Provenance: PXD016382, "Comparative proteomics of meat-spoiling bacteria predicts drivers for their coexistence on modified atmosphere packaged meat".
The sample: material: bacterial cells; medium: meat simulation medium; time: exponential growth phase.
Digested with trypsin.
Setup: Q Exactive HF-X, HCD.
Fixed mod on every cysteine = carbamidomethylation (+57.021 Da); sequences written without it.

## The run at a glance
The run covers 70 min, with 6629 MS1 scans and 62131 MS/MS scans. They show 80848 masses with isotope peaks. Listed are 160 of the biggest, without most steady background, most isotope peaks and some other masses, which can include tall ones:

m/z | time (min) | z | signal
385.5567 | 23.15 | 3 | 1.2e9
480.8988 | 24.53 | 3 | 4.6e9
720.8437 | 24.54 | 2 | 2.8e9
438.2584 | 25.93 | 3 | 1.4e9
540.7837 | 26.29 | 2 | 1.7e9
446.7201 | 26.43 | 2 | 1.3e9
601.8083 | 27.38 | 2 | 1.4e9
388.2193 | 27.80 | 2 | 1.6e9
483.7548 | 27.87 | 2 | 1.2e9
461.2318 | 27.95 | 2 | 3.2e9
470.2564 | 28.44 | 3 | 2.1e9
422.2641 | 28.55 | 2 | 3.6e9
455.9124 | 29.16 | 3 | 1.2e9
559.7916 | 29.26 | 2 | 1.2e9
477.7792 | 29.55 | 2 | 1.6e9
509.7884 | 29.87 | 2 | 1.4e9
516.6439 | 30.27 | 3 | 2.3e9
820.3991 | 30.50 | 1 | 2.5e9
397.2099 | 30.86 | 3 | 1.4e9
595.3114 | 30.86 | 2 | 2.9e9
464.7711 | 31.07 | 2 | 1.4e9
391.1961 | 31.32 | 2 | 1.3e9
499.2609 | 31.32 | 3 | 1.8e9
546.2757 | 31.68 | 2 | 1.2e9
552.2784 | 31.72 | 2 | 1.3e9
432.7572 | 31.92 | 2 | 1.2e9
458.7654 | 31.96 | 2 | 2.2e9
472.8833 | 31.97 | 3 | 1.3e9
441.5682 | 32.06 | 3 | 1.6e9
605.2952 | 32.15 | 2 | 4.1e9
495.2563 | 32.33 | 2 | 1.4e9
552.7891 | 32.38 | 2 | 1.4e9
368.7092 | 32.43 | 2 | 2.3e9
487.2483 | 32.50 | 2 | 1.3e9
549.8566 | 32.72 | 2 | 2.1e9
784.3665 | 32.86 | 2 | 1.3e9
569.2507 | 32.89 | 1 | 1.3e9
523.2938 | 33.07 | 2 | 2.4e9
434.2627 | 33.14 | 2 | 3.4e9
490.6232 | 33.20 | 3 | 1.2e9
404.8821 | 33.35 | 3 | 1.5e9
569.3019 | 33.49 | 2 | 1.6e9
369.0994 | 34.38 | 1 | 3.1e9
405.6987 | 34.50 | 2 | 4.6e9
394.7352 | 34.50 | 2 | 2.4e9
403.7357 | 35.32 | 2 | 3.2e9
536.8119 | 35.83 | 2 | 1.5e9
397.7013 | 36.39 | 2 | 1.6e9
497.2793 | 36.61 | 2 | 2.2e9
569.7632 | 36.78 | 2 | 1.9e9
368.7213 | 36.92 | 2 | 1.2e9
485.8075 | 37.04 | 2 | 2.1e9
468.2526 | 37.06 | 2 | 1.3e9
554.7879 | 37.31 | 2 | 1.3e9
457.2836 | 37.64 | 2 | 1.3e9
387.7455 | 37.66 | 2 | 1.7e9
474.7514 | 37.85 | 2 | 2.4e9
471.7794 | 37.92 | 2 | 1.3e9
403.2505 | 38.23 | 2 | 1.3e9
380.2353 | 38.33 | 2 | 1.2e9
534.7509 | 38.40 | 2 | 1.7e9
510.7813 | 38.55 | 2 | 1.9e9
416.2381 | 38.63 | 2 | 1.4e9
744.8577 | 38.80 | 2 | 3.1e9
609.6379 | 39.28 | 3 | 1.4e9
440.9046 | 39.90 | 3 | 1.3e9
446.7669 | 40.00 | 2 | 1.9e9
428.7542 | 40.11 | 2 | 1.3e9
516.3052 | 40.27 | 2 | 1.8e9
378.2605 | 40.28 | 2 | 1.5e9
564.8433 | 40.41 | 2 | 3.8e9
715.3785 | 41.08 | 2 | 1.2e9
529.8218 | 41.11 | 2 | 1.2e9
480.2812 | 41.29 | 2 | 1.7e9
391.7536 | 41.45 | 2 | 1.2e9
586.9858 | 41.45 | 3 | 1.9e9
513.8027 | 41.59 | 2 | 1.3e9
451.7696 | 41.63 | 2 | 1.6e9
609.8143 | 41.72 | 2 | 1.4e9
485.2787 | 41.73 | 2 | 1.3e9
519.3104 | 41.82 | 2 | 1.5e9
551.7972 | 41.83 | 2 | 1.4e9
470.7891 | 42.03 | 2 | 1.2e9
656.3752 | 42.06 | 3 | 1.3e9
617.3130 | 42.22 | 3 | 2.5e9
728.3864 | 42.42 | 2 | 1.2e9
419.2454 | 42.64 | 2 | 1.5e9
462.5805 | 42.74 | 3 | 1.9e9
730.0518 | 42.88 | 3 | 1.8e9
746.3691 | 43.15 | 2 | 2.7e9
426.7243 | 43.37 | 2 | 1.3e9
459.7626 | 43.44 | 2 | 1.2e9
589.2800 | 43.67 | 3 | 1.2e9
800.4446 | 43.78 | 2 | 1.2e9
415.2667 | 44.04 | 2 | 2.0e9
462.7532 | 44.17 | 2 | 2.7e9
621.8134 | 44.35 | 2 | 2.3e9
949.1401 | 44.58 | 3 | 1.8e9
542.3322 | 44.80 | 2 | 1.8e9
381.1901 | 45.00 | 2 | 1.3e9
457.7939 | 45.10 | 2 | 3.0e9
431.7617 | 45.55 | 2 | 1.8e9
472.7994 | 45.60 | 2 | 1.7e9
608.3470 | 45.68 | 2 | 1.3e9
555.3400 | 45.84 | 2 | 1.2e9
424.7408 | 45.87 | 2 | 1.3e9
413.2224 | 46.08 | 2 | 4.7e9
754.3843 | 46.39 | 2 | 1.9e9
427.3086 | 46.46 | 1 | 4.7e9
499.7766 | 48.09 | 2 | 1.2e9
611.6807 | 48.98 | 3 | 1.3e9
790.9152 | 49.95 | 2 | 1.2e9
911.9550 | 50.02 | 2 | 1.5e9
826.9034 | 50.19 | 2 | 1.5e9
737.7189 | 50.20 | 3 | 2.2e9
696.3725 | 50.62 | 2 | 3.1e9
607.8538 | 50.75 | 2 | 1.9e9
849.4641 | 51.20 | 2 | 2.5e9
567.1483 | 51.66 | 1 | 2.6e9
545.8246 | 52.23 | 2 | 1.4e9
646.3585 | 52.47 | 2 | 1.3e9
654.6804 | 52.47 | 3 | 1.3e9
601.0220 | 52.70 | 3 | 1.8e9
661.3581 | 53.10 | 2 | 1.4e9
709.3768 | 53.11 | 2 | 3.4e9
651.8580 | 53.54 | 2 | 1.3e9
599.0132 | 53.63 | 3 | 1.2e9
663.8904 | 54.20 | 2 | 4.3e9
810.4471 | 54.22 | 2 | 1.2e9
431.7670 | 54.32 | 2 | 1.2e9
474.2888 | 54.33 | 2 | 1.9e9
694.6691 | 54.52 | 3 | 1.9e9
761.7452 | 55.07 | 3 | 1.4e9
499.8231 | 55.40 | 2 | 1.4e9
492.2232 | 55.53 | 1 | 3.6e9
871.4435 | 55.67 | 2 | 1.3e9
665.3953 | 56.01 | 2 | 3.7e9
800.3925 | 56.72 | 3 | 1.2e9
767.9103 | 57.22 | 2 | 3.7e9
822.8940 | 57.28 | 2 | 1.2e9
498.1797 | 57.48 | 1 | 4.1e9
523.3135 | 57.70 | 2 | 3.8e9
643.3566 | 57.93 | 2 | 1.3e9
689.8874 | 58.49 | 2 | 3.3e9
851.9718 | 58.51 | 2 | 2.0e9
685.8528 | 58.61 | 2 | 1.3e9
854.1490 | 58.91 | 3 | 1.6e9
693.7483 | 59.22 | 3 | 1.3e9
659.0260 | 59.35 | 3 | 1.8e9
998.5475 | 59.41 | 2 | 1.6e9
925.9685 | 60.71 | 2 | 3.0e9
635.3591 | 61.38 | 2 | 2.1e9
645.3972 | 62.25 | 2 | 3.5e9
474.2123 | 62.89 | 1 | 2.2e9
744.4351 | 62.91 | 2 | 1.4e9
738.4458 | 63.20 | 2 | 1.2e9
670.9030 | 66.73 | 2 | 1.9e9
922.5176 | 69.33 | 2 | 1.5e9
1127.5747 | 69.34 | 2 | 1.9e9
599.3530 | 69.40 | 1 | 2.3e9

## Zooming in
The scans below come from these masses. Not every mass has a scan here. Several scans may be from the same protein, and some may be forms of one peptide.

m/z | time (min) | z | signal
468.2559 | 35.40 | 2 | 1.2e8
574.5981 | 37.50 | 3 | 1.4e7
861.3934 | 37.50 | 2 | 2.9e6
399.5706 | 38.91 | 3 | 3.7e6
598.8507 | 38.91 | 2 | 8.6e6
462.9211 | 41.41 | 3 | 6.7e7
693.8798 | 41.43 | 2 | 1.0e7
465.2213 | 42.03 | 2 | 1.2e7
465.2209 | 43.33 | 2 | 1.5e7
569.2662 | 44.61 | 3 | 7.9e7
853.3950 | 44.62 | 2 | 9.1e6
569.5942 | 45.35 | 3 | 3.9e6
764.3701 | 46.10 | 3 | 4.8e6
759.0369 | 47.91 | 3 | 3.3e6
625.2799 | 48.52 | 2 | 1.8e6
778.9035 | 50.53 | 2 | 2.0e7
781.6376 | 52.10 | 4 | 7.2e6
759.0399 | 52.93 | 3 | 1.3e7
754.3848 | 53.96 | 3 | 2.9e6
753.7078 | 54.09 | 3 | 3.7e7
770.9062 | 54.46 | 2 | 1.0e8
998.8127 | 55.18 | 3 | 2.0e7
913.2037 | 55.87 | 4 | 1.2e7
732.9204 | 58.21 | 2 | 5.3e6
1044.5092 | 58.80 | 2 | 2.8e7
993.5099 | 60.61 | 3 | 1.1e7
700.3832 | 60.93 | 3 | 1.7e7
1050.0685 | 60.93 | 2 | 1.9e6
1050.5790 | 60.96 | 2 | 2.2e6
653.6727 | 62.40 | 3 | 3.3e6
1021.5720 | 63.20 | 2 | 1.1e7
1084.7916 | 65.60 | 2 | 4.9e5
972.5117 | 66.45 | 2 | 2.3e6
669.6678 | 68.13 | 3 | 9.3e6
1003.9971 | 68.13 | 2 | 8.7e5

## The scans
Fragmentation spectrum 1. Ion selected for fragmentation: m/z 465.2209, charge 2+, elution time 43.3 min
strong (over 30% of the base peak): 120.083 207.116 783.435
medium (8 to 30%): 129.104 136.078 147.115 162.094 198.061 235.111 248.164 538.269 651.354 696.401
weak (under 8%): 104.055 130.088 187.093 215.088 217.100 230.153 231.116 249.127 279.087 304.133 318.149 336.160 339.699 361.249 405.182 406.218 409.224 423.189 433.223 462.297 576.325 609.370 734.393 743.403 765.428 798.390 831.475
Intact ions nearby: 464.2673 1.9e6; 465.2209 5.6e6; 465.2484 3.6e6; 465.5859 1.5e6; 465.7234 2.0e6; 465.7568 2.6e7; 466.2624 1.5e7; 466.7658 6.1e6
Candidates:
1. MM[Oxidation]LEFSR (90%)
2. M[Oxidation]MLEFSR (5%)
Source protein: Oleate hydratase (RAK27_11635, A0AAW9K542)
Fragment annotation under the best match:
mz,ion
120.083,imm F
651.354,y5
538.269,y4
104.055,imm M
279.087,b2
433.223,precursor-CH4SO++
409.224,y3
734.393,y6-CH4SO
798.390,y6
215.088,b2-CH4SO

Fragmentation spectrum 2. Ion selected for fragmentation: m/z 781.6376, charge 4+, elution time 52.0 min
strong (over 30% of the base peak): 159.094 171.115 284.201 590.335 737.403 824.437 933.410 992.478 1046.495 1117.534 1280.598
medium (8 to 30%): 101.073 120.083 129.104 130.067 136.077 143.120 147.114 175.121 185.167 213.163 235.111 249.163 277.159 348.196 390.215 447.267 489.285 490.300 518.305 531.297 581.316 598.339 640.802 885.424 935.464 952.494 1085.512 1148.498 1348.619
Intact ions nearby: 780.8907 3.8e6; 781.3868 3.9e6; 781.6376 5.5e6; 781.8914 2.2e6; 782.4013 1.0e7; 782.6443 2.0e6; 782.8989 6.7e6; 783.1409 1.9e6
Candidates:
1. KANLGNPEPFFAHESETNWQSFTVTNR picked at isotope +2 (90%)
Source protein: Oleate hydratase (RAK27_11635, A0AAW9K542)
Fragment annotation:
mz,ion
824.437,b8
159.094,imm W
992.478,b18++
590.335,y5
737.403,y6
171.115,internal-LG
120.083,imm F
390.215,y3
598.339,b6
489.285,y4
143.120,internal-LG-CO
935.464,y8-NH3
348.196,b7++
1085.512,b19++
235.111,internal-SF
952.494,y8
581.316,b6-NH3
101.073,imm Q
175.121,y1

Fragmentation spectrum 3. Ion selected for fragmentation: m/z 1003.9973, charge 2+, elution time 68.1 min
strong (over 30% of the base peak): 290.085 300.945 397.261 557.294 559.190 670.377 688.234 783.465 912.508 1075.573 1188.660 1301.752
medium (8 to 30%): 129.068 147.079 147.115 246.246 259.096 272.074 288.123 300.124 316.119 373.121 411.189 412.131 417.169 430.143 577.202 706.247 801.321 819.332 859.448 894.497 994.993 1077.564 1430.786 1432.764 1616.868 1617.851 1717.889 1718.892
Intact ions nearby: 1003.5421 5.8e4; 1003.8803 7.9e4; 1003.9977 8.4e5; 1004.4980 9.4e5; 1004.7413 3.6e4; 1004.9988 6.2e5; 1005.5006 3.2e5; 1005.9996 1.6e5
Candidates:
1. ECTGEEILYELICHLK (99%)
Source protein: Oleate hydratase (RAK27_11635, A0AAW9K542)
Fragment annotation:
mz,ion
1188.660,y9
1075.573,y8
557.294,y4
912.508,y7
290.085,b2
688.234,b6-H2O
783.465,y6
1301.752,y10
397.261,y3
670.377,y5
559.190,b5-H2O
1430.786,y11
288.123,internal-TGE
417.169,internal-TGEE
706.247,b6
801.321,b7-H2O
373.121,b3-H2O
1616.868,y13
994.993,precursor-H2O++
430.143,b4-H2O
577.202,b5
819.332,b7
272.074,b2-H2O
1718.892,y14 13C
316.119,internal-GEE
147.115,y1
259.096,internal-EE
411.189,internal-ICH
1717.889,y14
859.448,y14++
894.497,y7-H2O

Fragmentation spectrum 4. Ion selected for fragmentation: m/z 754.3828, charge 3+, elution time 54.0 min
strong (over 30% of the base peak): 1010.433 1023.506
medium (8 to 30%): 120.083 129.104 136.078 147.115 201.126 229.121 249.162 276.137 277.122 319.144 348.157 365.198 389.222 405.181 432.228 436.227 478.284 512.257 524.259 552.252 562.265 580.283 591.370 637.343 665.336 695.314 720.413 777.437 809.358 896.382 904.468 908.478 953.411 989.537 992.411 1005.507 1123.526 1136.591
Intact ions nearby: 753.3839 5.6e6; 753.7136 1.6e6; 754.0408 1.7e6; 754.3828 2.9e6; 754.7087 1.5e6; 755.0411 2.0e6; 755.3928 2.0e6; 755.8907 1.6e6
Candidates:
1. NIHIIEGMDILGGSNDGSGTMK picked at isotope +2 (90%)
Source protein: Oleate hydratase (RAK27_11635, A0AAW9K542)
Fragment annotation:
mz,ion
1010.433,y11
1023.506,b9
1136.591,b10
478.284,b4
953.411,y10
580.283,y6
512.257,b9++
1123.526,y12
365.198,b3
720.413,b6
777.437,b7
201.126,internal-DI-CO
147.115,y1
591.370,b5
896.382,y9
229.121,internal-DI
809.358,y8
405.181,y8++
129.104,y1-H2O
908.478,b8
389.222,b7++
436.227,y4
695.314,y7
562.265,y12++
348.157,y7++

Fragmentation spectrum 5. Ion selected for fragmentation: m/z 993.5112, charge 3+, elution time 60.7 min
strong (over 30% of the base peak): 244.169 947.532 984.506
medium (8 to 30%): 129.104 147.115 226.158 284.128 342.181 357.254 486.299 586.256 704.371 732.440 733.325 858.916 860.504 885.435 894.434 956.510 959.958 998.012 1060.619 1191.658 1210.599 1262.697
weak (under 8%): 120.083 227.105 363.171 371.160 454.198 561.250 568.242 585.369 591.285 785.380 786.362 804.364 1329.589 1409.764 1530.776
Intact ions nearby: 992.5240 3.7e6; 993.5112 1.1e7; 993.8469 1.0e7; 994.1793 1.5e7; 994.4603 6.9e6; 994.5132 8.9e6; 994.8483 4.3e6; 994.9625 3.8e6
Candidates:
1. AMSDRPQVVPEGSTNFAMISQFVEIPK (99%)
Source protein: Oleate hydratase (RAK27_11635, A0AAW9K542)
Fragment annotation:
mz,ion
984.506,b9
244.169,y2
947.532,y8
885.435,b8
1191.658,y10
1060.619,y9
858.916,b16++
1262.697,y11
894.434,b17++
357.254,y3
956.510,a9
486.299,y4
586.256,internal-PEGSTN
226.158,y2-H2O
147.115,y1
959.958,b18++
998.012,y18++
129.104,y1-H2O
732.440,y6
284.128,internal-PEG
1210.599,b11
860.504,y7
585.369,y5
786.362,b7
227.105,internal-PE
1409.764,y12
120.083,imm F
785.380,b15++
561.250,b5
363.171,internal-TNF
371.160,internal-PEGS

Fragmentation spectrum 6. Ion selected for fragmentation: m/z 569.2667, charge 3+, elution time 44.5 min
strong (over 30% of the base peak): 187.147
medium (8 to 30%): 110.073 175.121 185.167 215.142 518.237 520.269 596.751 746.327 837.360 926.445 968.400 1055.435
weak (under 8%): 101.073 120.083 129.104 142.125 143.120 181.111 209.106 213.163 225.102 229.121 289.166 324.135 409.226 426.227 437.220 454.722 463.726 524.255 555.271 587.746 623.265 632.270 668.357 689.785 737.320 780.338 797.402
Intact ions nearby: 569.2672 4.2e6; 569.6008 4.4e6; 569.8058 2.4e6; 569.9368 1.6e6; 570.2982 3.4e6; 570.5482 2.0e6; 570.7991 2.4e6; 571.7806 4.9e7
Candidates:
1. TILDAHSMGFDNNDR (99%)
Source protein: Oleate hydratase (RAK27_11635, A0AAW9K542)
Fragment annotation:
mz,ion
187.147,a2
746.327,y13++
1055.435,y9
926.445,b9
215.142,b2
110.073,imm H
837.360,y7
968.400,y8
175.121,y1
596.751,y10++
518.237,y4
209.106,internal-AH
632.270,y11++
437.220,internal-LDAH
737.320,y13-H2O++
463.726,b9++
689.785,y12++
120.083,imm F
587.746,y10-H2O++
454.722,b9-H2O++
623.265,y11-H2O++
324.135,internal-DAH
229.121,internal-LD
225.102,internal-HS
181.111,internal-AH-CO
780.338,y6

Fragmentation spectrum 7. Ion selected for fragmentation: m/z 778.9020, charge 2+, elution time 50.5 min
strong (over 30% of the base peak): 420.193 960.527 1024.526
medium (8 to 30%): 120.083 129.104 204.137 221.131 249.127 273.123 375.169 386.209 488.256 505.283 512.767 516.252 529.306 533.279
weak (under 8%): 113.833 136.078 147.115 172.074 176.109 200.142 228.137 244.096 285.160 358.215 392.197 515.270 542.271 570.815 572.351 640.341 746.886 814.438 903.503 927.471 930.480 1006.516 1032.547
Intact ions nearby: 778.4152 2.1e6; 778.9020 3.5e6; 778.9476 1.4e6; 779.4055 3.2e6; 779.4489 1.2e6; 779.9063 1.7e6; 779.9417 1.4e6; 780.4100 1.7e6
Candidates:
1. FTGNIPGSGALM[Oxidation]TFK (90%)
Source protein: Oleate hydratase (RAK27_11635, A0AAW9K542)
Fragment annotation:
mz,ion
1024.526,y10
960.527,y10-CH4SO
420.193,b4
533.279,b5
505.283,a5
249.127,b2
120.083,imm F
512.767,y10++
516.252,b5-NH3
273.123,internal-TGN
386.209,internal-TGNI
129.104,y1-H2O
221.131,a2
147.115,y1
392.197,a4
172.074,internal-GN
927.471,y9
228.137,internal-NI
200.142,internal-NI-CO
1006.516,y10-H2O
285.160,internal-GNI
515.270,b5-H2O
542.271,y4

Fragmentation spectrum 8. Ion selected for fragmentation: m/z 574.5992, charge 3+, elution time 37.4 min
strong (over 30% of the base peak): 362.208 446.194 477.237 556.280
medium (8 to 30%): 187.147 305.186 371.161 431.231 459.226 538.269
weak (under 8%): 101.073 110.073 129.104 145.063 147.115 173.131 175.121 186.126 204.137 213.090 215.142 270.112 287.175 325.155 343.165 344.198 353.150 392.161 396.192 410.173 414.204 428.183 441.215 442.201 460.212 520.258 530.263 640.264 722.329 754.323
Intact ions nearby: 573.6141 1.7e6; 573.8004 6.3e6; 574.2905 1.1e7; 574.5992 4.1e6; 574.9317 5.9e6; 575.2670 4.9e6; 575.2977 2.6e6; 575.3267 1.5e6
Compared with scan 6, this peptide measures about 16.00 Da heavier. The peaks in common include that scan's b2 and y1. Shifted by that mass, divided by the ion's charge: scan 6's y11++ to 640.264, y13++ to 754.323.
Candidates:
1. TILDAHSM[Oxidation]GFDNNDR (60%)
2. anything else (40%)
Source protein: Oleate hydratase (RAK27_11635, A0AAW9K542), if the peptide is right
Fragment annotation:
mz,ion
187.147,a2
410.173,y7-H2O++
754.323,y13++
215.142,b2
640.264,y11++
175.121,y1
110.073,imm H

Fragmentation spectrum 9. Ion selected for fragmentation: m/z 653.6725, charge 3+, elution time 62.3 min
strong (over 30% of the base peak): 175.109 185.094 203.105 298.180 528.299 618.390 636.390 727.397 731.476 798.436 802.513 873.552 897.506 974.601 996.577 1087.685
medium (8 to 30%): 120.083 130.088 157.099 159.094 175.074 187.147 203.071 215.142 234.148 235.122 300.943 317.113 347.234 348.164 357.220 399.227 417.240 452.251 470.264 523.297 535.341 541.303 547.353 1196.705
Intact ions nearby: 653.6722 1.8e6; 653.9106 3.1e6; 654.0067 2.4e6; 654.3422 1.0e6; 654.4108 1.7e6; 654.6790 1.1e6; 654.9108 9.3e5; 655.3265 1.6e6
Candidates:
1. DSNWLM[Oxidation]SIVVAAQPHFK (90%)
Source protein: Oleate hydratase (RAK27_11635, A0AAW9K542)
Fragment annotation:
mz,ion
528.299,y4
798.436,y7
897.506,y8
996.577,y9
727.397,y6
175.074,a2
130.088,y1-NH3
159.094,imm W
203.071,b2
317.113,b3
348.164,internal-LM[Oxidation]S
120.083,imm F

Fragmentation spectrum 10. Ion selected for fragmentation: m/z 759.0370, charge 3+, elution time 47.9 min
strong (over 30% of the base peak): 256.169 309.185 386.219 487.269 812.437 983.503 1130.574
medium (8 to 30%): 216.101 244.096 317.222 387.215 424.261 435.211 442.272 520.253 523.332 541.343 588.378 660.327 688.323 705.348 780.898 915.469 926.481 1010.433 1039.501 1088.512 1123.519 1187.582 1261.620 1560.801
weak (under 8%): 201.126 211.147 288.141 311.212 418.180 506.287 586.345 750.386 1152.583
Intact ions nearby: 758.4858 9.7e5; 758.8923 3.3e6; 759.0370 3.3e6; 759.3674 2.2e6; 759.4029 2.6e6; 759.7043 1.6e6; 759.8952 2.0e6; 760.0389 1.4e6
Candidates:
1. NIHIIEGM[Oxidation]DILGGSNDGSGTMK (60%)
2. NEDSPATPYIVGAYEDSYKR (5%)
3. anything else (35%)
Source protein: Oleate hydratase (RAK27_11635, A0AAW9K542), if the peptide is right
Fragment annotation under the best match:
mz,ion
1010.433,y11
1039.501,b9
1123.519,y12
520.253,b9++
1152.583,b10
Likely also present: VGVMFGNPEVTPGGR/2 at m/z 758.89, with b3 256.169, y4 386.219, y5 487.269, b7 705.348, y8 812.437, y9 926.481, y10 983.503, y11 1130.574, y12 1261.620

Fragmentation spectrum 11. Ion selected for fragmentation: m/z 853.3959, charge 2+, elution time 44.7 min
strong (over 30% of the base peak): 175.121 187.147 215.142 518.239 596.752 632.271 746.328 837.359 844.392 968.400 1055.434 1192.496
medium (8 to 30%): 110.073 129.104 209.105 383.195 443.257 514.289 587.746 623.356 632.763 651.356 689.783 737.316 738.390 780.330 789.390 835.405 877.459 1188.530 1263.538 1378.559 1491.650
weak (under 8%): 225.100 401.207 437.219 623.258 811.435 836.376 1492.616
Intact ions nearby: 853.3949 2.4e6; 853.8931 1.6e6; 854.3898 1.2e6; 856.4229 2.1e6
The same neutral mass as scan 6, in a different charge state and at about the same time. Shared peaks include scan 6's y4, y7, y8, y9, y10++, y11++, y12++ and y13++.
Candidates:
1. TILDAHSMGFDNNDR (99%)
Source protein: Oleate hydratase (RAK27_11635, A0AAW9K542)
Fragment annotation:
mz,ion
1055.434,y9
187.147,a2
215.142,b2
746.328,y13++
837.359,y7
1192.496,y10
968.400,y8
518.239,y4
175.121,y1
844.392,precursor-H2O++
632.271,y11++
596.752,y10++
651.356,b6
110.073,imm H
689.783,y12++
1378.559,y12
1263.538,y11
623.356,a6
1491.650,y13
443.257,b4
587.746,y10-H2O++
738.390,b7
737.316,y13-H2O++
209.105,internal-AH
514.289,b5
437.219,internal-LDAH
225.100,internal-HS

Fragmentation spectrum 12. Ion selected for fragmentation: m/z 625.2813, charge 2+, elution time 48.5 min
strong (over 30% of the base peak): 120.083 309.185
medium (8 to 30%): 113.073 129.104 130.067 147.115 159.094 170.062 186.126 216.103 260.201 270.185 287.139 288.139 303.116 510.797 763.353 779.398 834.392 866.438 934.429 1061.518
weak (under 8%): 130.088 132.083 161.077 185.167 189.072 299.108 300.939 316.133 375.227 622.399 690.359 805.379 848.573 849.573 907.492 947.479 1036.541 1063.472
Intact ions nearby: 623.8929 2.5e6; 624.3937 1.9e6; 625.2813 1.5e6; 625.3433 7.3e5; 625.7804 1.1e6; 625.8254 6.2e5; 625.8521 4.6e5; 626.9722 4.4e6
Candidates:
1. WEEDWEDIK (99%)
Source protein: Oleate hydratase (RAK27_11635, A0AAW9K542)
Fragment annotation:
mz,ion
159.094,imm W
129.104,y1-H2O
147.115,y1
260.201,y2
934.429,y7
288.139,a2
130.088,y1-NH3
1063.472,y8
690.359,y5
316.133,b2
375.227,y3
805.379,y6

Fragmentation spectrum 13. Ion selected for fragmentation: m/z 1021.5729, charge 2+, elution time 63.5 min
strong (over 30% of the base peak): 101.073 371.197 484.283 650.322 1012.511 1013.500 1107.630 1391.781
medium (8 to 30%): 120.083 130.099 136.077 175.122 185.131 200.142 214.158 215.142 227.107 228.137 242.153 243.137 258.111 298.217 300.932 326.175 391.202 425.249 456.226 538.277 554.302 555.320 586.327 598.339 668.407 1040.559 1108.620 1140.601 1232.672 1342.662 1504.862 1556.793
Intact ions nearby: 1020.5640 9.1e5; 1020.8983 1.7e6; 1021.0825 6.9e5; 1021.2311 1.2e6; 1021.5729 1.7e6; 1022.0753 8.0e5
Candidates:
1. QVYFIGGGIGSLSGAAYLIR (90%)
Source protein: Oleate hydratase (RAK27_11635, A0AAW9K542)
Fragment annotation:
mz,ion
1391.781,y15
1107.630,y11
101.073,a1
228.137,b2
391.202,b3
538.277,b4
200.142,a2
136.077,imm Y
1504.862,y16
120.083,imm F
175.122,y1

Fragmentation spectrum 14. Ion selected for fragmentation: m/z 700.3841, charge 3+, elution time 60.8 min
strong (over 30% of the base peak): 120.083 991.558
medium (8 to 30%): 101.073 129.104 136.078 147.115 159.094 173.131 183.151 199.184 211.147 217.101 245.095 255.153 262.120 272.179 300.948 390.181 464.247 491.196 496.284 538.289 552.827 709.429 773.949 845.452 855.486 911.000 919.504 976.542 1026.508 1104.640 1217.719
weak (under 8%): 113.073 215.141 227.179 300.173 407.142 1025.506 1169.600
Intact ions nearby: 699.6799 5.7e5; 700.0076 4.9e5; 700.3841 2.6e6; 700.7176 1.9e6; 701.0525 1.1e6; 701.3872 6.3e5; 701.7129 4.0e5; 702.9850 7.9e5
Candidates:
1. FNQYESLILPLKDYLDK (99%)
Source protein: Oleate hydratase (RAK27_11635, A0AAW9K542)
Fragment annotation:
mz,ion
120.083,imm F
991.558,y8
262.120,b2
496.284,y8++
129.104,y1-H2O
773.949,y13++
855.486,y14++
147.115,y1
1104.640,y9
245.095,b2-NH3
911.000,y15-NH3++
183.151,internal-LP-CO
709.429,y12++
101.073,imm Q
136.078,imm Y
390.181,b3
552.827,y9++
538.289,y4
1217.719,y10
976.542,y16++
919.504,b15++
211.147,internal-LP
199.184,internal-LI-CO
227.179,internal-LI

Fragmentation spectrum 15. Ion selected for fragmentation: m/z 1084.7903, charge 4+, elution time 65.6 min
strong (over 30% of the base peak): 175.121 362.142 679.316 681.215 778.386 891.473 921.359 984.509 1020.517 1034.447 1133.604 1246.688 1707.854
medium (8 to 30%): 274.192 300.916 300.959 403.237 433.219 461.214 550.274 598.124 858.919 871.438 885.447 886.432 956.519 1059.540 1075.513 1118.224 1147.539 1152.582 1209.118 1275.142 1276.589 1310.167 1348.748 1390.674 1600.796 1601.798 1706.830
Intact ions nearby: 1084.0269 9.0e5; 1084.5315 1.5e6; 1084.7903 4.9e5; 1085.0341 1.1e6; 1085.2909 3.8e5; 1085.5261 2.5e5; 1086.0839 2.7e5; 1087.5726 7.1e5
Candidates:
1. AMSDRPQVVPEGSTNFAMISQFVEIPKDMVFTEEYSVR picked at isotope +1 (60%)
2. anything else (40%)
Source protein: Oleate hydratase (RAK27_11635, A0AAW9K542), if the peptide is right
Fragment annotation:
mz,ion
679.316,y11-H2O++
984.509,b9
175.121,y1
1601.798,y13 13C
1310.167,y22++
274.192,y2
956.519,a9
1152.582,y19++
1600.796,y13
1209.118,y20++
858.919,b16++
885.447,b8

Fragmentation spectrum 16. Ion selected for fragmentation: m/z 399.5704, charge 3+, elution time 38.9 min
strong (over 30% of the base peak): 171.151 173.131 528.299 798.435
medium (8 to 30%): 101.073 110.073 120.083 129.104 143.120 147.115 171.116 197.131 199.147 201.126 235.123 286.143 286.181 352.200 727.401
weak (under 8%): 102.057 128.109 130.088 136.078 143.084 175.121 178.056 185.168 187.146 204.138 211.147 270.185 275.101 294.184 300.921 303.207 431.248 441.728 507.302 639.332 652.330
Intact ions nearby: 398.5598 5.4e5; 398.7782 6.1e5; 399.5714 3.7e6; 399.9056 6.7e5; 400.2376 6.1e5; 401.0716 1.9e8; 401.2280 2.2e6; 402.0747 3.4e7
Relative to scan 9, the neutral mass is about 762.31 Da lighter. The peaks in common include that scan's y4, y6 and y7.
Candidates:
1. SIVVAAQPHFK (99%)
Source protein: Oleate hydratase (RAK27_11635, A0AAW9K542)
Fragment annotation:
mz,ion
173.131,a2
171.151,internal-VV-CO
798.435,y7
528.299,y4
201.126,b2
120.083,imm F
199.147,internal-VV
129.104,y1-H2O
727.401,y6
110.073,imm H
143.120,internal-VA-CO
147.115,y1
171.116,internal-VA
235.123,internal-PH
101.073,imm Q
294.184,y2
130.088,y1-NH3
431.248,y3
639.332,y5-NH3
270.185,internal-VVA
143.084,internal-AA

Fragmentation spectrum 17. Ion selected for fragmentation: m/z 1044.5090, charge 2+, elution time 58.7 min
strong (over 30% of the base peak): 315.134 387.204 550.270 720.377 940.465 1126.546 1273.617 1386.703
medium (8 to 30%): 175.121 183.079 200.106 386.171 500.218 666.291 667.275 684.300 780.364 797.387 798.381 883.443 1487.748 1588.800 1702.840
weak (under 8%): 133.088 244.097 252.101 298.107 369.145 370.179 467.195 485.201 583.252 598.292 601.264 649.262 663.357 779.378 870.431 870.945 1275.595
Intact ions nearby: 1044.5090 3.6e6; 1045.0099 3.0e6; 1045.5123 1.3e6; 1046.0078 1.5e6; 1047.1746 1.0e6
Candidates:
1. AQDANTTIFWGYGLYPDR (99%)
Source protein: Oleate hydratase (RAK27_11635, A0AAW9K542)
Fragment annotation:
mz,ion
1273.617,y10
940.465,y8
387.204,y3
1126.546,y9
315.134,b3
550.270,y4
1386.703,y11
720.377,y6
1487.748,y12
200.106,b2
175.121,y1
1588.800,y13
883.443,y7
1702.840,y14
386.171,b4
183.079,b2-NH3
500.218,b5
797.387,b8-H2O
798.381,b8-NH3
684.300,b7-H2O
663.357,y5
298.107,b3-NH3
601.264,b6
244.097,internal-QD
370.179,y3-NH3
369.145,b4-NH3
583.252,b6-H2O

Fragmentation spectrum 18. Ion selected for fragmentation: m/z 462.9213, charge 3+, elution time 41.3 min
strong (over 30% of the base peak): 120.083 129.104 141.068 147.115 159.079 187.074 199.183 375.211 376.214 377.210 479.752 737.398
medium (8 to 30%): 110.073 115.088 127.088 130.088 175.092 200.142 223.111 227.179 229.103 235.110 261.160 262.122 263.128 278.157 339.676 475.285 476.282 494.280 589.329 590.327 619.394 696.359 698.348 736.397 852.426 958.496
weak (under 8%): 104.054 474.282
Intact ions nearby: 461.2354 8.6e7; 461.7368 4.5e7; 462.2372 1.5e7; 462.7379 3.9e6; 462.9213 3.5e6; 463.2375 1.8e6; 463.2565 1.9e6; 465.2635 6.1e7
Candidates:
1. LLAMPEDKLDNK (90%)
Source protein: Oleate hydratase (RAK27_11635, A0AAW9K542)
Fragment annotation:
mz,ion
147.115,y1
199.183,a2
479.752,y8++
129.104,y1-H2O
958.496,y8
130.088,y1-NH3
227.179,b2
261.160,y2
104.054,imm M

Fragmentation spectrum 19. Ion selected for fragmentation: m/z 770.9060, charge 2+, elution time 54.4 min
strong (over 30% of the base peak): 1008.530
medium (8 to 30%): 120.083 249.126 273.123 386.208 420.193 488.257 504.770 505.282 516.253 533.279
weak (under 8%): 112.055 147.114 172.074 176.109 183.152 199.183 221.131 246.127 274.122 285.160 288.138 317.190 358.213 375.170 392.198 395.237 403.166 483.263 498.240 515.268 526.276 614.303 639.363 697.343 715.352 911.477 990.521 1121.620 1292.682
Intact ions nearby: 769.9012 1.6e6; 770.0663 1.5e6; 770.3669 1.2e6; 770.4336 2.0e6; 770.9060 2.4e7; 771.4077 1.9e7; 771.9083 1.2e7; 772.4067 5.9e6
Relative to scan 7, the neutral mass is about 15.99 Da lighter. Recurring here: scan 7's b2, b4, b5 and y1. Shifted by that mass, divided by the ion's charge: scan 7's y4 to 526.276, y9 to 911.477, y10 to 1008.530, y10++ to 504.770.
Candidates:
1. FTGNIPGSGALMTFK (99%)
Source protein: Oleate hydratase (RAK27_11635, A0AAW9K542)
Fragment annotation:
mz,ion
1008.530,y10
420.193,b4
505.282,a5
533.279,b5
273.123,internal-TGN
249.126,b2
120.083,imm F
516.253,b5-NH3
386.208,internal-TGNI
504.770,y10++
221.131,a2
911.477,y9
990.521,y10-H2O
526.276,y4
172.074,internal-GN
392.198,a4
403.166,b4-NH3
515.268,b5-H2O
288.138,b3-H2O
285.160,internal-GNI
1292.682,y13
483.263,internal-PGSGAL
1121.620,y11
147.114,y1
395.237,y3
639.363,y5

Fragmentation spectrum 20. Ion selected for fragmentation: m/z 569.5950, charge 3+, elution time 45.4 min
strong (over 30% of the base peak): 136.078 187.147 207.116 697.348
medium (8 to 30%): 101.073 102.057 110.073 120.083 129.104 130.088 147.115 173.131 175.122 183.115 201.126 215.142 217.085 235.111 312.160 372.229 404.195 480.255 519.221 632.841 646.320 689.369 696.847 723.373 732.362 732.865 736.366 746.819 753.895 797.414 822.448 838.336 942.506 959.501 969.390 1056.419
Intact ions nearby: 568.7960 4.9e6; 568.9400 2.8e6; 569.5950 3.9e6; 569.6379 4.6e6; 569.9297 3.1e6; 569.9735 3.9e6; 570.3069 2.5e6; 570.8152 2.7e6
Against scan 6, the neutral mass is about 0.98 Da heavier. Shared peaks include scan 6's b2 and y1. Moved by the same mass, divided by the ion's charge: that scan's y4 to 519.221, y7 to 838.336, y8 to 969.390, y9 to 1056.419, y13++ to 746.819.
Candidates:
1. TILDAHSMGFDN[Deamidated]NDR (98%)
Source protein: Oleate hydratase (RAK27_11635, A0AAW9K542)
Fragment annotation:
mz,ion
187.147,a2
215.142,b2
746.819,y13++
1056.419,y9
110.073,imm H
120.083,imm F
838.336,y7
519.221,y4
969.390,y8
175.122,y1
404.195,y3

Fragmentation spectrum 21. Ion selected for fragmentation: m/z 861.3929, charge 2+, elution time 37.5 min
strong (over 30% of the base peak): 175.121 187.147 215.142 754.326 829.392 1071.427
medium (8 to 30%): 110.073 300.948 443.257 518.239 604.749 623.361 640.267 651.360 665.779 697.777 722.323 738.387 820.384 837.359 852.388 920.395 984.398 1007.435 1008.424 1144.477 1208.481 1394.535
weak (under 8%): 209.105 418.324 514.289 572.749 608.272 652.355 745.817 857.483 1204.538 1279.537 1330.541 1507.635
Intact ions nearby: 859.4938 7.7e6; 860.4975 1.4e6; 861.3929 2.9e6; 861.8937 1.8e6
Relative to scan 6, the neutral mass is about 15.99 Da heavier. The peaks in common include scan 6's b2, y1, y4 and y7. Shifted by that mass, divided by the ion's charge: scan 6's y8 to 984.398, y9 to 1071.427, y10++ to 604.749, y11++ to 640.267, y12++ to 697.777.
Candidates:
1. TILDAHSM[Oxidation]GFDNNDR (99%)
Source protein: Oleate hydratase (RAK27_11635, A0AAW9K542)
Fragment annotation:
mz,ion
829.392,precursor-CH4SO++
187.147,a2
215.142,b2
175.121,y1
1071.427,y9
754.326,y13++
852.388,precursor-H2O++
518.239,y4
604.749,y10++
1007.435,y9-CH4SO
640.267,y11++
837.359,y7
651.360,b6
722.323,y13-CH4SO++
623.361,a6
1208.481,y10
697.777,y12++
443.257,b4
738.387,b7
110.073,imm H
920.395,y8-CH4SO
984.398,y8
665.779,y12-CH4SO++
572.749,y10-CH4SO++
1204.538,b11
1279.537,y11
608.272,y11-CH4SO++
745.817,y13-NH3++
1507.635,y13
209.105,internal-AH
514.289,b5

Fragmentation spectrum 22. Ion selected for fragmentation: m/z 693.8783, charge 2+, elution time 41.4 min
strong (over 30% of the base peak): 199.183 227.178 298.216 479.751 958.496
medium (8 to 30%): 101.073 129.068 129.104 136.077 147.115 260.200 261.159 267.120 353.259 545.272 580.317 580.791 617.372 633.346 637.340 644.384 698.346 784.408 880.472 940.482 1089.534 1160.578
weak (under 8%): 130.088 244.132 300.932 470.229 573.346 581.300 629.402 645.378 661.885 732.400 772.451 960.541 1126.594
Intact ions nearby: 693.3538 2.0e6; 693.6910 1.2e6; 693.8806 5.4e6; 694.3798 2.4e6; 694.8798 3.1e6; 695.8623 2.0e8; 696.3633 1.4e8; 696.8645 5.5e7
Same neutral mass as scan 18, in a different charge state and at about the same time. Recurring here: scan 18's b2, y1, y2, y8 and y8++.
Candidates:
1. LLAMPEDKLDNK (99%)
Source protein: Oleate hydratase (RAK27_11635, A0AAW9K542)
Fragment annotation:
mz,ion
298.216,b3
958.496,y8
227.178,b2
199.183,a2
479.751,y8++
1160.578,y10
129.104,y1-H2O
261.159,y2
147.115,y1
545.272,y9++
1089.534,y9
698.346,internal-PEDKLD
940.482,y8-H2O
580.791,y10++
880.472,b8-H2O
637.340,b6-H2O
617.372,y5
470.229,internal-PEDK
732.400,y6
1126.594,b10
130.088,y1-NH3
244.132,y2-NH3

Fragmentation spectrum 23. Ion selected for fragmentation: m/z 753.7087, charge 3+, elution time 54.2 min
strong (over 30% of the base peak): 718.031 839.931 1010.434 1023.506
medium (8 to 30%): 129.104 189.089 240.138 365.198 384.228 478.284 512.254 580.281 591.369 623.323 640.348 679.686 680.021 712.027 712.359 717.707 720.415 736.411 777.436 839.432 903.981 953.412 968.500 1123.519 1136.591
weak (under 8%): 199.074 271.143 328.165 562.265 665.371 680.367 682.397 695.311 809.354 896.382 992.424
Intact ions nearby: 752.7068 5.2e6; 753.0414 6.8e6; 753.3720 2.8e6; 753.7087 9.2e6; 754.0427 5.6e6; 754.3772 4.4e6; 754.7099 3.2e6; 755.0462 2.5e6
Candidates:
1. NIHIIEGMDILGGSNDGSGTMK (99%)
Source protein: Oleate hydratase (RAK27_11635, A0AAW9K542)
Fragment annotation:
mz,ion
1010.434,y11
1023.506,b9
129.104,y1-H2O
1136.591,b10
953.412,y10
478.284,b4
580.281,y6
1123.519,y12
512.254,b9++
591.369,b5
365.198,b3
720.415,b6
777.436,b7
992.424,y11-H2O
896.382,y9
695.311,y7
809.354,y8
562.265,y12++

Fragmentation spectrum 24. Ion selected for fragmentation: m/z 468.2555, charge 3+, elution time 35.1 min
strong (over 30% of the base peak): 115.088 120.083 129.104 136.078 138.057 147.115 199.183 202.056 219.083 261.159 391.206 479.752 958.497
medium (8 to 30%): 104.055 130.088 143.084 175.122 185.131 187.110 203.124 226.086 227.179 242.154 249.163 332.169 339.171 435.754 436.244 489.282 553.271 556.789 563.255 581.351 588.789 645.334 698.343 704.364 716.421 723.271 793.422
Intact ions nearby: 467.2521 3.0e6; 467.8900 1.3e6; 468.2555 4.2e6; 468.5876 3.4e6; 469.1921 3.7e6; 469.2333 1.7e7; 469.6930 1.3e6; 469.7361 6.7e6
Compared with scan 18, this peptide measures about 16.00 Da heavier. Shared peaks include that scan's b2, y1, y2, y8 and y8++.
Candidates:
1. LLAM[Oxidation]PEDKLDNK (99%)
Source protein: Oleate hydratase (RAK27_11635, A0AAW9K542)
Fragment annotation:
mz,ion
199.183,a2
958.497,y8
129.104,y1-H2O
479.752,y8++
147.115,y1
261.159,y2
227.179,b2
130.088,y1-NH3
588.789,y10++
698.343,internal-PEDKLD
553.271,y9++
645.334,y11++
556.789,y10-CH4SO++
104.055,imm M
332.169,internal-LAM[Oxidation]

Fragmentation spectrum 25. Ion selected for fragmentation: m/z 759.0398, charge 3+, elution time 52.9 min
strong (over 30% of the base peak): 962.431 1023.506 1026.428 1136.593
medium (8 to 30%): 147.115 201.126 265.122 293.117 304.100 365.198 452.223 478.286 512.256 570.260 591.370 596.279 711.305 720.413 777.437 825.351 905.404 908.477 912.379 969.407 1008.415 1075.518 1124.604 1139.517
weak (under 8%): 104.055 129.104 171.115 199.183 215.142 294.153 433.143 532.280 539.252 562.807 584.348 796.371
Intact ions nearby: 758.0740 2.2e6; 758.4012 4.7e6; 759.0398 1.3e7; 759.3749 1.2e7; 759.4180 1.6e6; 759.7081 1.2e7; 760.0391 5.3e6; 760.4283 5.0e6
Against scan 23, this peptide measures about 15.99 Da heavier. The peaks in common include that scan's b3, b4, b5, b6, b7, b9, b9++ and b10. Moved by the same mass: scan 23's y6 to 596.279, y7 to 711.305, y8 to 825.351, y9 to 912.379, y10 to 969.407.
Candidates:
1. NIHIIEGMDILGGSNDGSGTM[Oxidation]K (99%)
Source protein: Oleate hydratase (RAK27_11635, A0AAW9K542)
Fragment annotation:
mz,ion
1023.506,b9
1026.428,y11
1136.593,b10
962.431,y11-CH4SO
478.286,b4
512.256,b9++
969.407,y10
591.370,b5
596.279,y6
720.413,b6
365.198,b3
777.437,b7
1139.517,y12
825.351,y8
711.305,y7
147.115,y1
452.223,y4
912.379,y9
908.477,b8
1008.415,y11-H2O
570.260,y12++
1075.518,y12-CH4SO
905.404,y10-CH4SO
304.100,internal-GMD
532.280,y6-CH4SO
104.055,imm M
129.104,y1-H2O
294.153,y2
171.115,internal-LG
433.143,internal-EGMD
539.252,y5

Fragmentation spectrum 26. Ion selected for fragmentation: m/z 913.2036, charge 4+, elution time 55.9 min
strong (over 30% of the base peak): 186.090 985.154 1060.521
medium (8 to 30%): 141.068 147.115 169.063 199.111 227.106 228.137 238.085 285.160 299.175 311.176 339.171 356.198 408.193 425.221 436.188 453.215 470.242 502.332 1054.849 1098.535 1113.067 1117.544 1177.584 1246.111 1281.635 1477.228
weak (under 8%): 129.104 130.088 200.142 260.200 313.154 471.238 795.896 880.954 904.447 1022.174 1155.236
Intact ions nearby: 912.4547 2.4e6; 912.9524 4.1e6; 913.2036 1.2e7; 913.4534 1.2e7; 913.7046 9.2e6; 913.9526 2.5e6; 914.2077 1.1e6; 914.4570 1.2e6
Candidates:
1. ANLGNPEPFFAHESETNWQSFTVTNRGDELLK picked at isotope +1 (90%)
Source protein: Oleate hydratase (RAK27_11635, A0AAW9K542)
Fragment annotation:
mz,ion
186.090,b2
1060.521,y27+++
985.154,y25+++
1117.544,y29+++
285.160,internal-NLG
227.106,internal-PE
470.242,b5
453.215,b5-NH3
299.175,b3
1477.228,y25++
169.063,b2-NH3
147.115,y1
228.137,internal-NL
339.171,b4-NH3
1246.111,y21++
356.198,b4
1098.535,y28+++
1177.584,y20++
1281.635,y22++
199.111,internal-PE-CO
1113.067,y19++
502.332,y4
1155.236,y30+++
200.142,internal-NL-CO
129.104,y1-H2O
260.200,y2
130.088,y1-NH3

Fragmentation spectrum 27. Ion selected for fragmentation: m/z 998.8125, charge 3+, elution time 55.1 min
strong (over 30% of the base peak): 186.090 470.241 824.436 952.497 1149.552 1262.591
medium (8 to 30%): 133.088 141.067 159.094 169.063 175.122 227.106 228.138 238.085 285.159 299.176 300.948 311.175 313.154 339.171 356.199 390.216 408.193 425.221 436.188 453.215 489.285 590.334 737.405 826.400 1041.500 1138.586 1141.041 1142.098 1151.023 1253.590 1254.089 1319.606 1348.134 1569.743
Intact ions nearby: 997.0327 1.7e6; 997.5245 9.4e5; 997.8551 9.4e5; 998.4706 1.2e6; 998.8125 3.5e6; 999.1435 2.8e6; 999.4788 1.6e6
Candidates:
1. ANLGNPEPFFAHESETNWQSFTVTNR picked at isotope +1 (99%)
Source protein: Oleate hydratase (RAK27_11635, A0AAW9K542)
Fragment annotation:
mz,ion
1262.591,y21++
186.090,b2
1149.552,y19++
824.436,y7
952.497,y8
470.241,b5
453.215,b5-NH3
285.159,internal-NLG
299.176,b3
590.334,y5
390.216,y3
1348.134,y23++
737.405,y6
1254.089,y21-NH3++
339.171,b4-NH3
227.106,internal-PE
169.063,b2-NH3
1319.606,y22++
356.199,b4
1141.041,y19-NH3++
1138.586,y9
489.285,y4
228.138,internal-NL
175.122,y1
159.094,imm W
1253.590,y21-H2O++
1569.743,y13

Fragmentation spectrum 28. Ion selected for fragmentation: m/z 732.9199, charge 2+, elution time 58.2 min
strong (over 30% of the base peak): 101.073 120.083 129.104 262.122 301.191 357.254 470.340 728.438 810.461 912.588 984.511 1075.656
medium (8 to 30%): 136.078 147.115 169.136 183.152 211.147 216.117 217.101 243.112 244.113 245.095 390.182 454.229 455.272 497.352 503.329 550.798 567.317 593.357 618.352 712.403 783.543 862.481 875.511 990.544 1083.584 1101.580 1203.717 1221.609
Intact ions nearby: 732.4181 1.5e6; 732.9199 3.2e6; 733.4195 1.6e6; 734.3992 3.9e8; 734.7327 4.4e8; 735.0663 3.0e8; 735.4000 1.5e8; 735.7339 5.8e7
Against scan 14, this peptide measures about 634.31 Da lighter. Shared peaks include scan 14's b2, b3 and y1. Moved by the same mass: scan 14's y8 to 357.254 (y3 here), y9 to 470.340 (y4 here).
Candidates:
1. FNQYESLILPLK (99%)
Source protein: Oleate hydratase (RAK27_11635, A0AAW9K542)
Fragment annotation:
mz,ion
357.254,y3
120.083,imm F
470.340,y4
101.073,imm Q
129.104,y1-H2O
262.122,b2
1075.656,y9
912.588,y8
147.115,y1
783.543,y7
244.113,b2-H2O
243.112,internal-NQ
390.182,b3
183.152,internal-LP-CO
211.147,internal-LP
593.357,y10-H2O++
136.078,imm Y
245.095,b2-NH3
1203.717,y10

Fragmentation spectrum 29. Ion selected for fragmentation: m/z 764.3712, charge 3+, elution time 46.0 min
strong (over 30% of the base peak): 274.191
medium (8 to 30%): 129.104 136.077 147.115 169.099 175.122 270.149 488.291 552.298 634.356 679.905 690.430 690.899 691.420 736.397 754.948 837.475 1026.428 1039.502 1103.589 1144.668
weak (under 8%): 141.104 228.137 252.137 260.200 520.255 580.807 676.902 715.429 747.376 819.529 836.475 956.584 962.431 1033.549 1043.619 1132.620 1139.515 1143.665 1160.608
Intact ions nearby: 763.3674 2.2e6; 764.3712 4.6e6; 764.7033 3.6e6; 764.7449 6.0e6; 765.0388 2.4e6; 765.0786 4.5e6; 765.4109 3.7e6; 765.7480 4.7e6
Relative to scan 25, the neutral mass is about 15.99 Da heavier. The peaks in common include that scan's y1, y11 and y12. Shifted by that mass, divided by the ion's charge: scan 25's b9 to 1039.502, b9++ to 520.255.
Candidates:
1. NIHIIEGM[Oxidation]DILGGSNDGSGTM[Oxidation]K (60%)
2. anything else (40%)
Source protein: Oleate hydratase (RAK27_11635, A0AAW9K542), if the peptide is right
Fragment annotation:
mz,ion
1039.502,b9
1026.428,y11
129.104,y1-H2O
147.115,y1
520.255,b9++
1139.515,y12
962.431,y11-CH4SO
228.137,b2
Likely also present: SAYSTGKPALGVGPGNVPSYIEK/3 at m/z 764.74, with y6 736.397, b11 1033.549, y10 1103.589, b12 1132.620, y11 1160.608

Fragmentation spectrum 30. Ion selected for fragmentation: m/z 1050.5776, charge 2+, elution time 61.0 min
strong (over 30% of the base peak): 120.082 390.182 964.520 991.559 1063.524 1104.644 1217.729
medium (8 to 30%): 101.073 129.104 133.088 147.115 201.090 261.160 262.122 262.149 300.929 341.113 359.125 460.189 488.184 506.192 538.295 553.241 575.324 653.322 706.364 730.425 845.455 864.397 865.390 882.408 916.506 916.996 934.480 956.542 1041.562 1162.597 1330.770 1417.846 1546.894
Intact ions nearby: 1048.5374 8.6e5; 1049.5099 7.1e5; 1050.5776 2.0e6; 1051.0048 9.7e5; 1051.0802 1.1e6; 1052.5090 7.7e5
Candidates:
1. FNQYESLILPLKDYLDK picked at isotope +1 (99%)
Source protein: Oleate hydratase (RAK27_11635, A0AAW9K542)
Fragment annotation:
mz,ion
991.559,y8
1104.644,y9
390.182,b3
1217.729,y10
120.082,imm F
1417.846,y12
101.073,imm Q
538.295,y4
129.104,y1-H2O
147.115,y1
262.122,b2
1041.562,precursor-NH3++
1546.894,y13
882.408,b7
730.425,internal-PLKDYL
865.390,b7-NH3
653.322,y5
864.397,b7-H2O

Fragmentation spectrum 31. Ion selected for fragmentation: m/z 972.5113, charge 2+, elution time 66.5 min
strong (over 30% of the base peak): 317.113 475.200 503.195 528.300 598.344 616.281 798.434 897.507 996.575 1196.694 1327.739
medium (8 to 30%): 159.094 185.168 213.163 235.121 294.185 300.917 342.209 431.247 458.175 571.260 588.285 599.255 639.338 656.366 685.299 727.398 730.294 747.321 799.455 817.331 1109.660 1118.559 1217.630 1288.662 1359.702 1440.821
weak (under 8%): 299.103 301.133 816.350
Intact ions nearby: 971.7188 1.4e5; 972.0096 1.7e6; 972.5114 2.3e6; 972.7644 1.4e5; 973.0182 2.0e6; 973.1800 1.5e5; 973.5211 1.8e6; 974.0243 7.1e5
Candidates:
1. DSNWLMSIVVAAQPHFK picked at isotope +1 (99%)
Source protein: Oleate hydratase (RAK27_11635, A0AAW9K542)
Fragment annotation:
mz,ion
528.300,y4
996.575,y9
503.195,b4
1196.694,y11
1327.739,y12
798.434,y7
897.507,y8
317.113,b3
616.281,b5
475.200,a4
727.398,y6
1109.660,y10
1440.821,y13
599.255,b5-NH3
235.121,internal-PH
159.094,imm W
588.285,a5
639.338,y5-NH3
730.294,b6-NH3
294.185,y2
747.321,b6
817.331,b7-NH3
431.247,y3
656.366,y5
213.163,internal-IV
185.168,internal-IV-CO
301.133,internal-NW
299.103,b3-H2O
816.350,b7-H2O

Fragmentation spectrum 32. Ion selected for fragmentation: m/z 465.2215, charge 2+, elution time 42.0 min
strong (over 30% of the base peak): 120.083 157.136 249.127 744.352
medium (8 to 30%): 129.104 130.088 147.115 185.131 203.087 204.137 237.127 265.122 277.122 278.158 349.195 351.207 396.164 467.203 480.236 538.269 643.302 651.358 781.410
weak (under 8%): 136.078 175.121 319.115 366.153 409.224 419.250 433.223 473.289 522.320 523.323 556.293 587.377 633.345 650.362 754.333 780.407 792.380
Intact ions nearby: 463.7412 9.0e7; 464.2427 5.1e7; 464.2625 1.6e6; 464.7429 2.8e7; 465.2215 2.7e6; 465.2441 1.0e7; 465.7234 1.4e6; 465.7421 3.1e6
Same precursor as scan 1. A modification may sit on another residue here, which would move the fragments between the two sites. Recurring here: scan 1's y3, y4 and y5.
Candidates:
1. M[Oxidation]MLEFSR (65%)
2. MM[Oxidation]LEFSR (35%)
Source protein: Oleate hydratase (RAK27_11635, A0AAW9K542)
Fragment annotation under the best match:
mz,ion
120.083,imm F
651.358,y5
538.269,y4
175.121,y1
409.224,y3
633.345,y5-H2O

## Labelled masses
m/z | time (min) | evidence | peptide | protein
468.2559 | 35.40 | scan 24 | LLAM[Oxidation]PEDKLDNK | Oleate hydratase (A0AAW9K542)
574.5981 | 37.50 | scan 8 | TILDAHSM[Oxidation]GFDNNDR (uncertain) | Oleate hydratase (A0AAW9K542), if the peptide is right
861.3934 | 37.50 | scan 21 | TILDAHSM[Oxidation]GFDNNDR | Oleate hydratase (A0AAW9K542)
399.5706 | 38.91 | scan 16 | SIVVAAQPHFK | Oleate hydratase (A0AAW9K542)
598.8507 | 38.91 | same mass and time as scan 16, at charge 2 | SIVVAAQPHFK | Oleate hydratase (A0AAW9K542)
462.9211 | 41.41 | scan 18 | LLAMPEDKLDNK | Oleate hydratase (A0AAW9K542)
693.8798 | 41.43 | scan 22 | LLAMPEDKLDNK | Oleate hydratase (A0AAW9K542)
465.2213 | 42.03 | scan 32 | M[Oxidation]MLEFSR (site uncertain) | Oleate hydratase (A0AAW9K542)
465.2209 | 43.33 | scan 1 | MM[Oxidation]LEFSR (site uncertain) | Oleate hydratase (A0AAW9K542)
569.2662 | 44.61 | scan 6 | TILDAHSMGFDNNDR | Oleate hydratase (A0AAW9K542)
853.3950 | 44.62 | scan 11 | TILDAHSMGFDNNDR | Oleate hydratase (A0AAW9K542)
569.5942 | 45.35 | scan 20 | TILDAHSMGFDN[Deamidated]NDR | Oleate hydratase (A0AAW9K542)
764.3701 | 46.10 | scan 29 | NIHIIEGM[Oxidation]DILGGSNDGSGTM[Oxidation]K (uncertain) | Oleate hydratase (A0AAW9K542), if the peptide is right
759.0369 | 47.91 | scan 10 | NIHIIEGM[Oxidation]DILGGSNDGSGTMK (uncertain) | Oleate hydratase (A0AAW9K542), if the peptide is right
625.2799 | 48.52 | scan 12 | WEEDWEDIK | Oleate hydratase (A0AAW9K542)
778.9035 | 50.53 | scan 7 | FTGNIPGSGALM[Oxidation]TFK | Oleate hydratase (A0AAW9K542)
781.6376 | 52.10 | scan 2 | KANLGNPEPFFAHESETNWQSFTVTNR picked at isotope +2 | Oleate hydratase (A0AAW9K542)
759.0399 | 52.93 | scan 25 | NIHIIEGMDILGGSNDGSGTM[Oxidation]K | Oleate hydratase (A0AAW9K542)
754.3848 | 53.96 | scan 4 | NIHIIEGMDILGGSNDGSGTMK picked at isotope +2 | Oleate hydratase (A0AAW9K542)
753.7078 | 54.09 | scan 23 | NIHIIEGMDILGGSNDGSGTMK | Oleate hydratase (A0AAW9K542)
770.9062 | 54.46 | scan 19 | FTGNIPGSGALMTFK | Oleate hydratase (A0AAW9K542)
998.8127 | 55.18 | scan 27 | ANLGNPEPFFAHESETNWQSFTVTNR picked at isotope +1 | Oleate hydratase (A0AAW9K542)
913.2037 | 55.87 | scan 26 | ANLGNPEPFFAHESETNWQSFTVTNRGDELLK picked at isotope +1 | Oleate hydratase (A0AAW9K542)
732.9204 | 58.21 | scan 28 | FNQYESLILPLK | Oleate hydratase (A0AAW9K542)
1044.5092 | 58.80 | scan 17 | AQDANTTIFWGYGLYPDR | Oleate hydratase (A0AAW9K542)
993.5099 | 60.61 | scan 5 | AMSDRPQVVPEGSTNFAMISQFVEIPK | Oleate hydratase (A0AAW9K542)
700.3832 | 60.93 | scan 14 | FNQYESLILPLKDYLDK | Oleate hydratase (A0AAW9K542)
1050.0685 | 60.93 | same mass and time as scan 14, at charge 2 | FNQYESLILPLKDYLDK | Oleate hydratase (A0AAW9K542)
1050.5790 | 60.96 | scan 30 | FNQYESLILPLKDYLDK picked at isotope +1 | Oleate hydratase (A0AAW9K542)
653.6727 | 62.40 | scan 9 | DSNWLM[Oxidation]SIVVAAQPHFK | Oleate hydratase (A0AAW9K542)
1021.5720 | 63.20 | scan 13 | QVYFIGGGIGSLSGAAYLIR | Oleate hydratase (A0AAW9K542)
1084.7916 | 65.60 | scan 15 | AMSDRPQVVPEGSTNFAMISQFVEIPKDMVFTEEYSVR picked at isotope +1 (uncertain) | Oleate hydratase (A0AAW9K542), if the peptide is right
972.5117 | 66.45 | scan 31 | DSNWLMSIVVAAQPHFK picked at isotope +1 | Oleate hydratase (A0AAW9K542)
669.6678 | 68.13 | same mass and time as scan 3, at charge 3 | ECTGEEILYELICHLK | Oleate hydratase (A0AAW9K542)
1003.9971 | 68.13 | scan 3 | ECTGEEILYELICHLK | Oleate hydratase (A0AAW9K542)

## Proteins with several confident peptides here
- Scans 1, 2, 3, 4, 5, 6, 7, 9, 11, 12, 13, 14, 16, 17, 18, 19, 20, 21, 22, 23, 24, 25, 26, 27, 28, 30, 31 and 32: 17 peptides of Oleate hydratase (RAK27_11635, A0AAW9K542). These scans cover residues 50-69, 77-98, 159-173, 179-190, 231-237, 249-265, 348-380, 385-434, 445-469 and 491-517 of its 566 residues. Scans 8, 10, 15 and 29 may belong here too.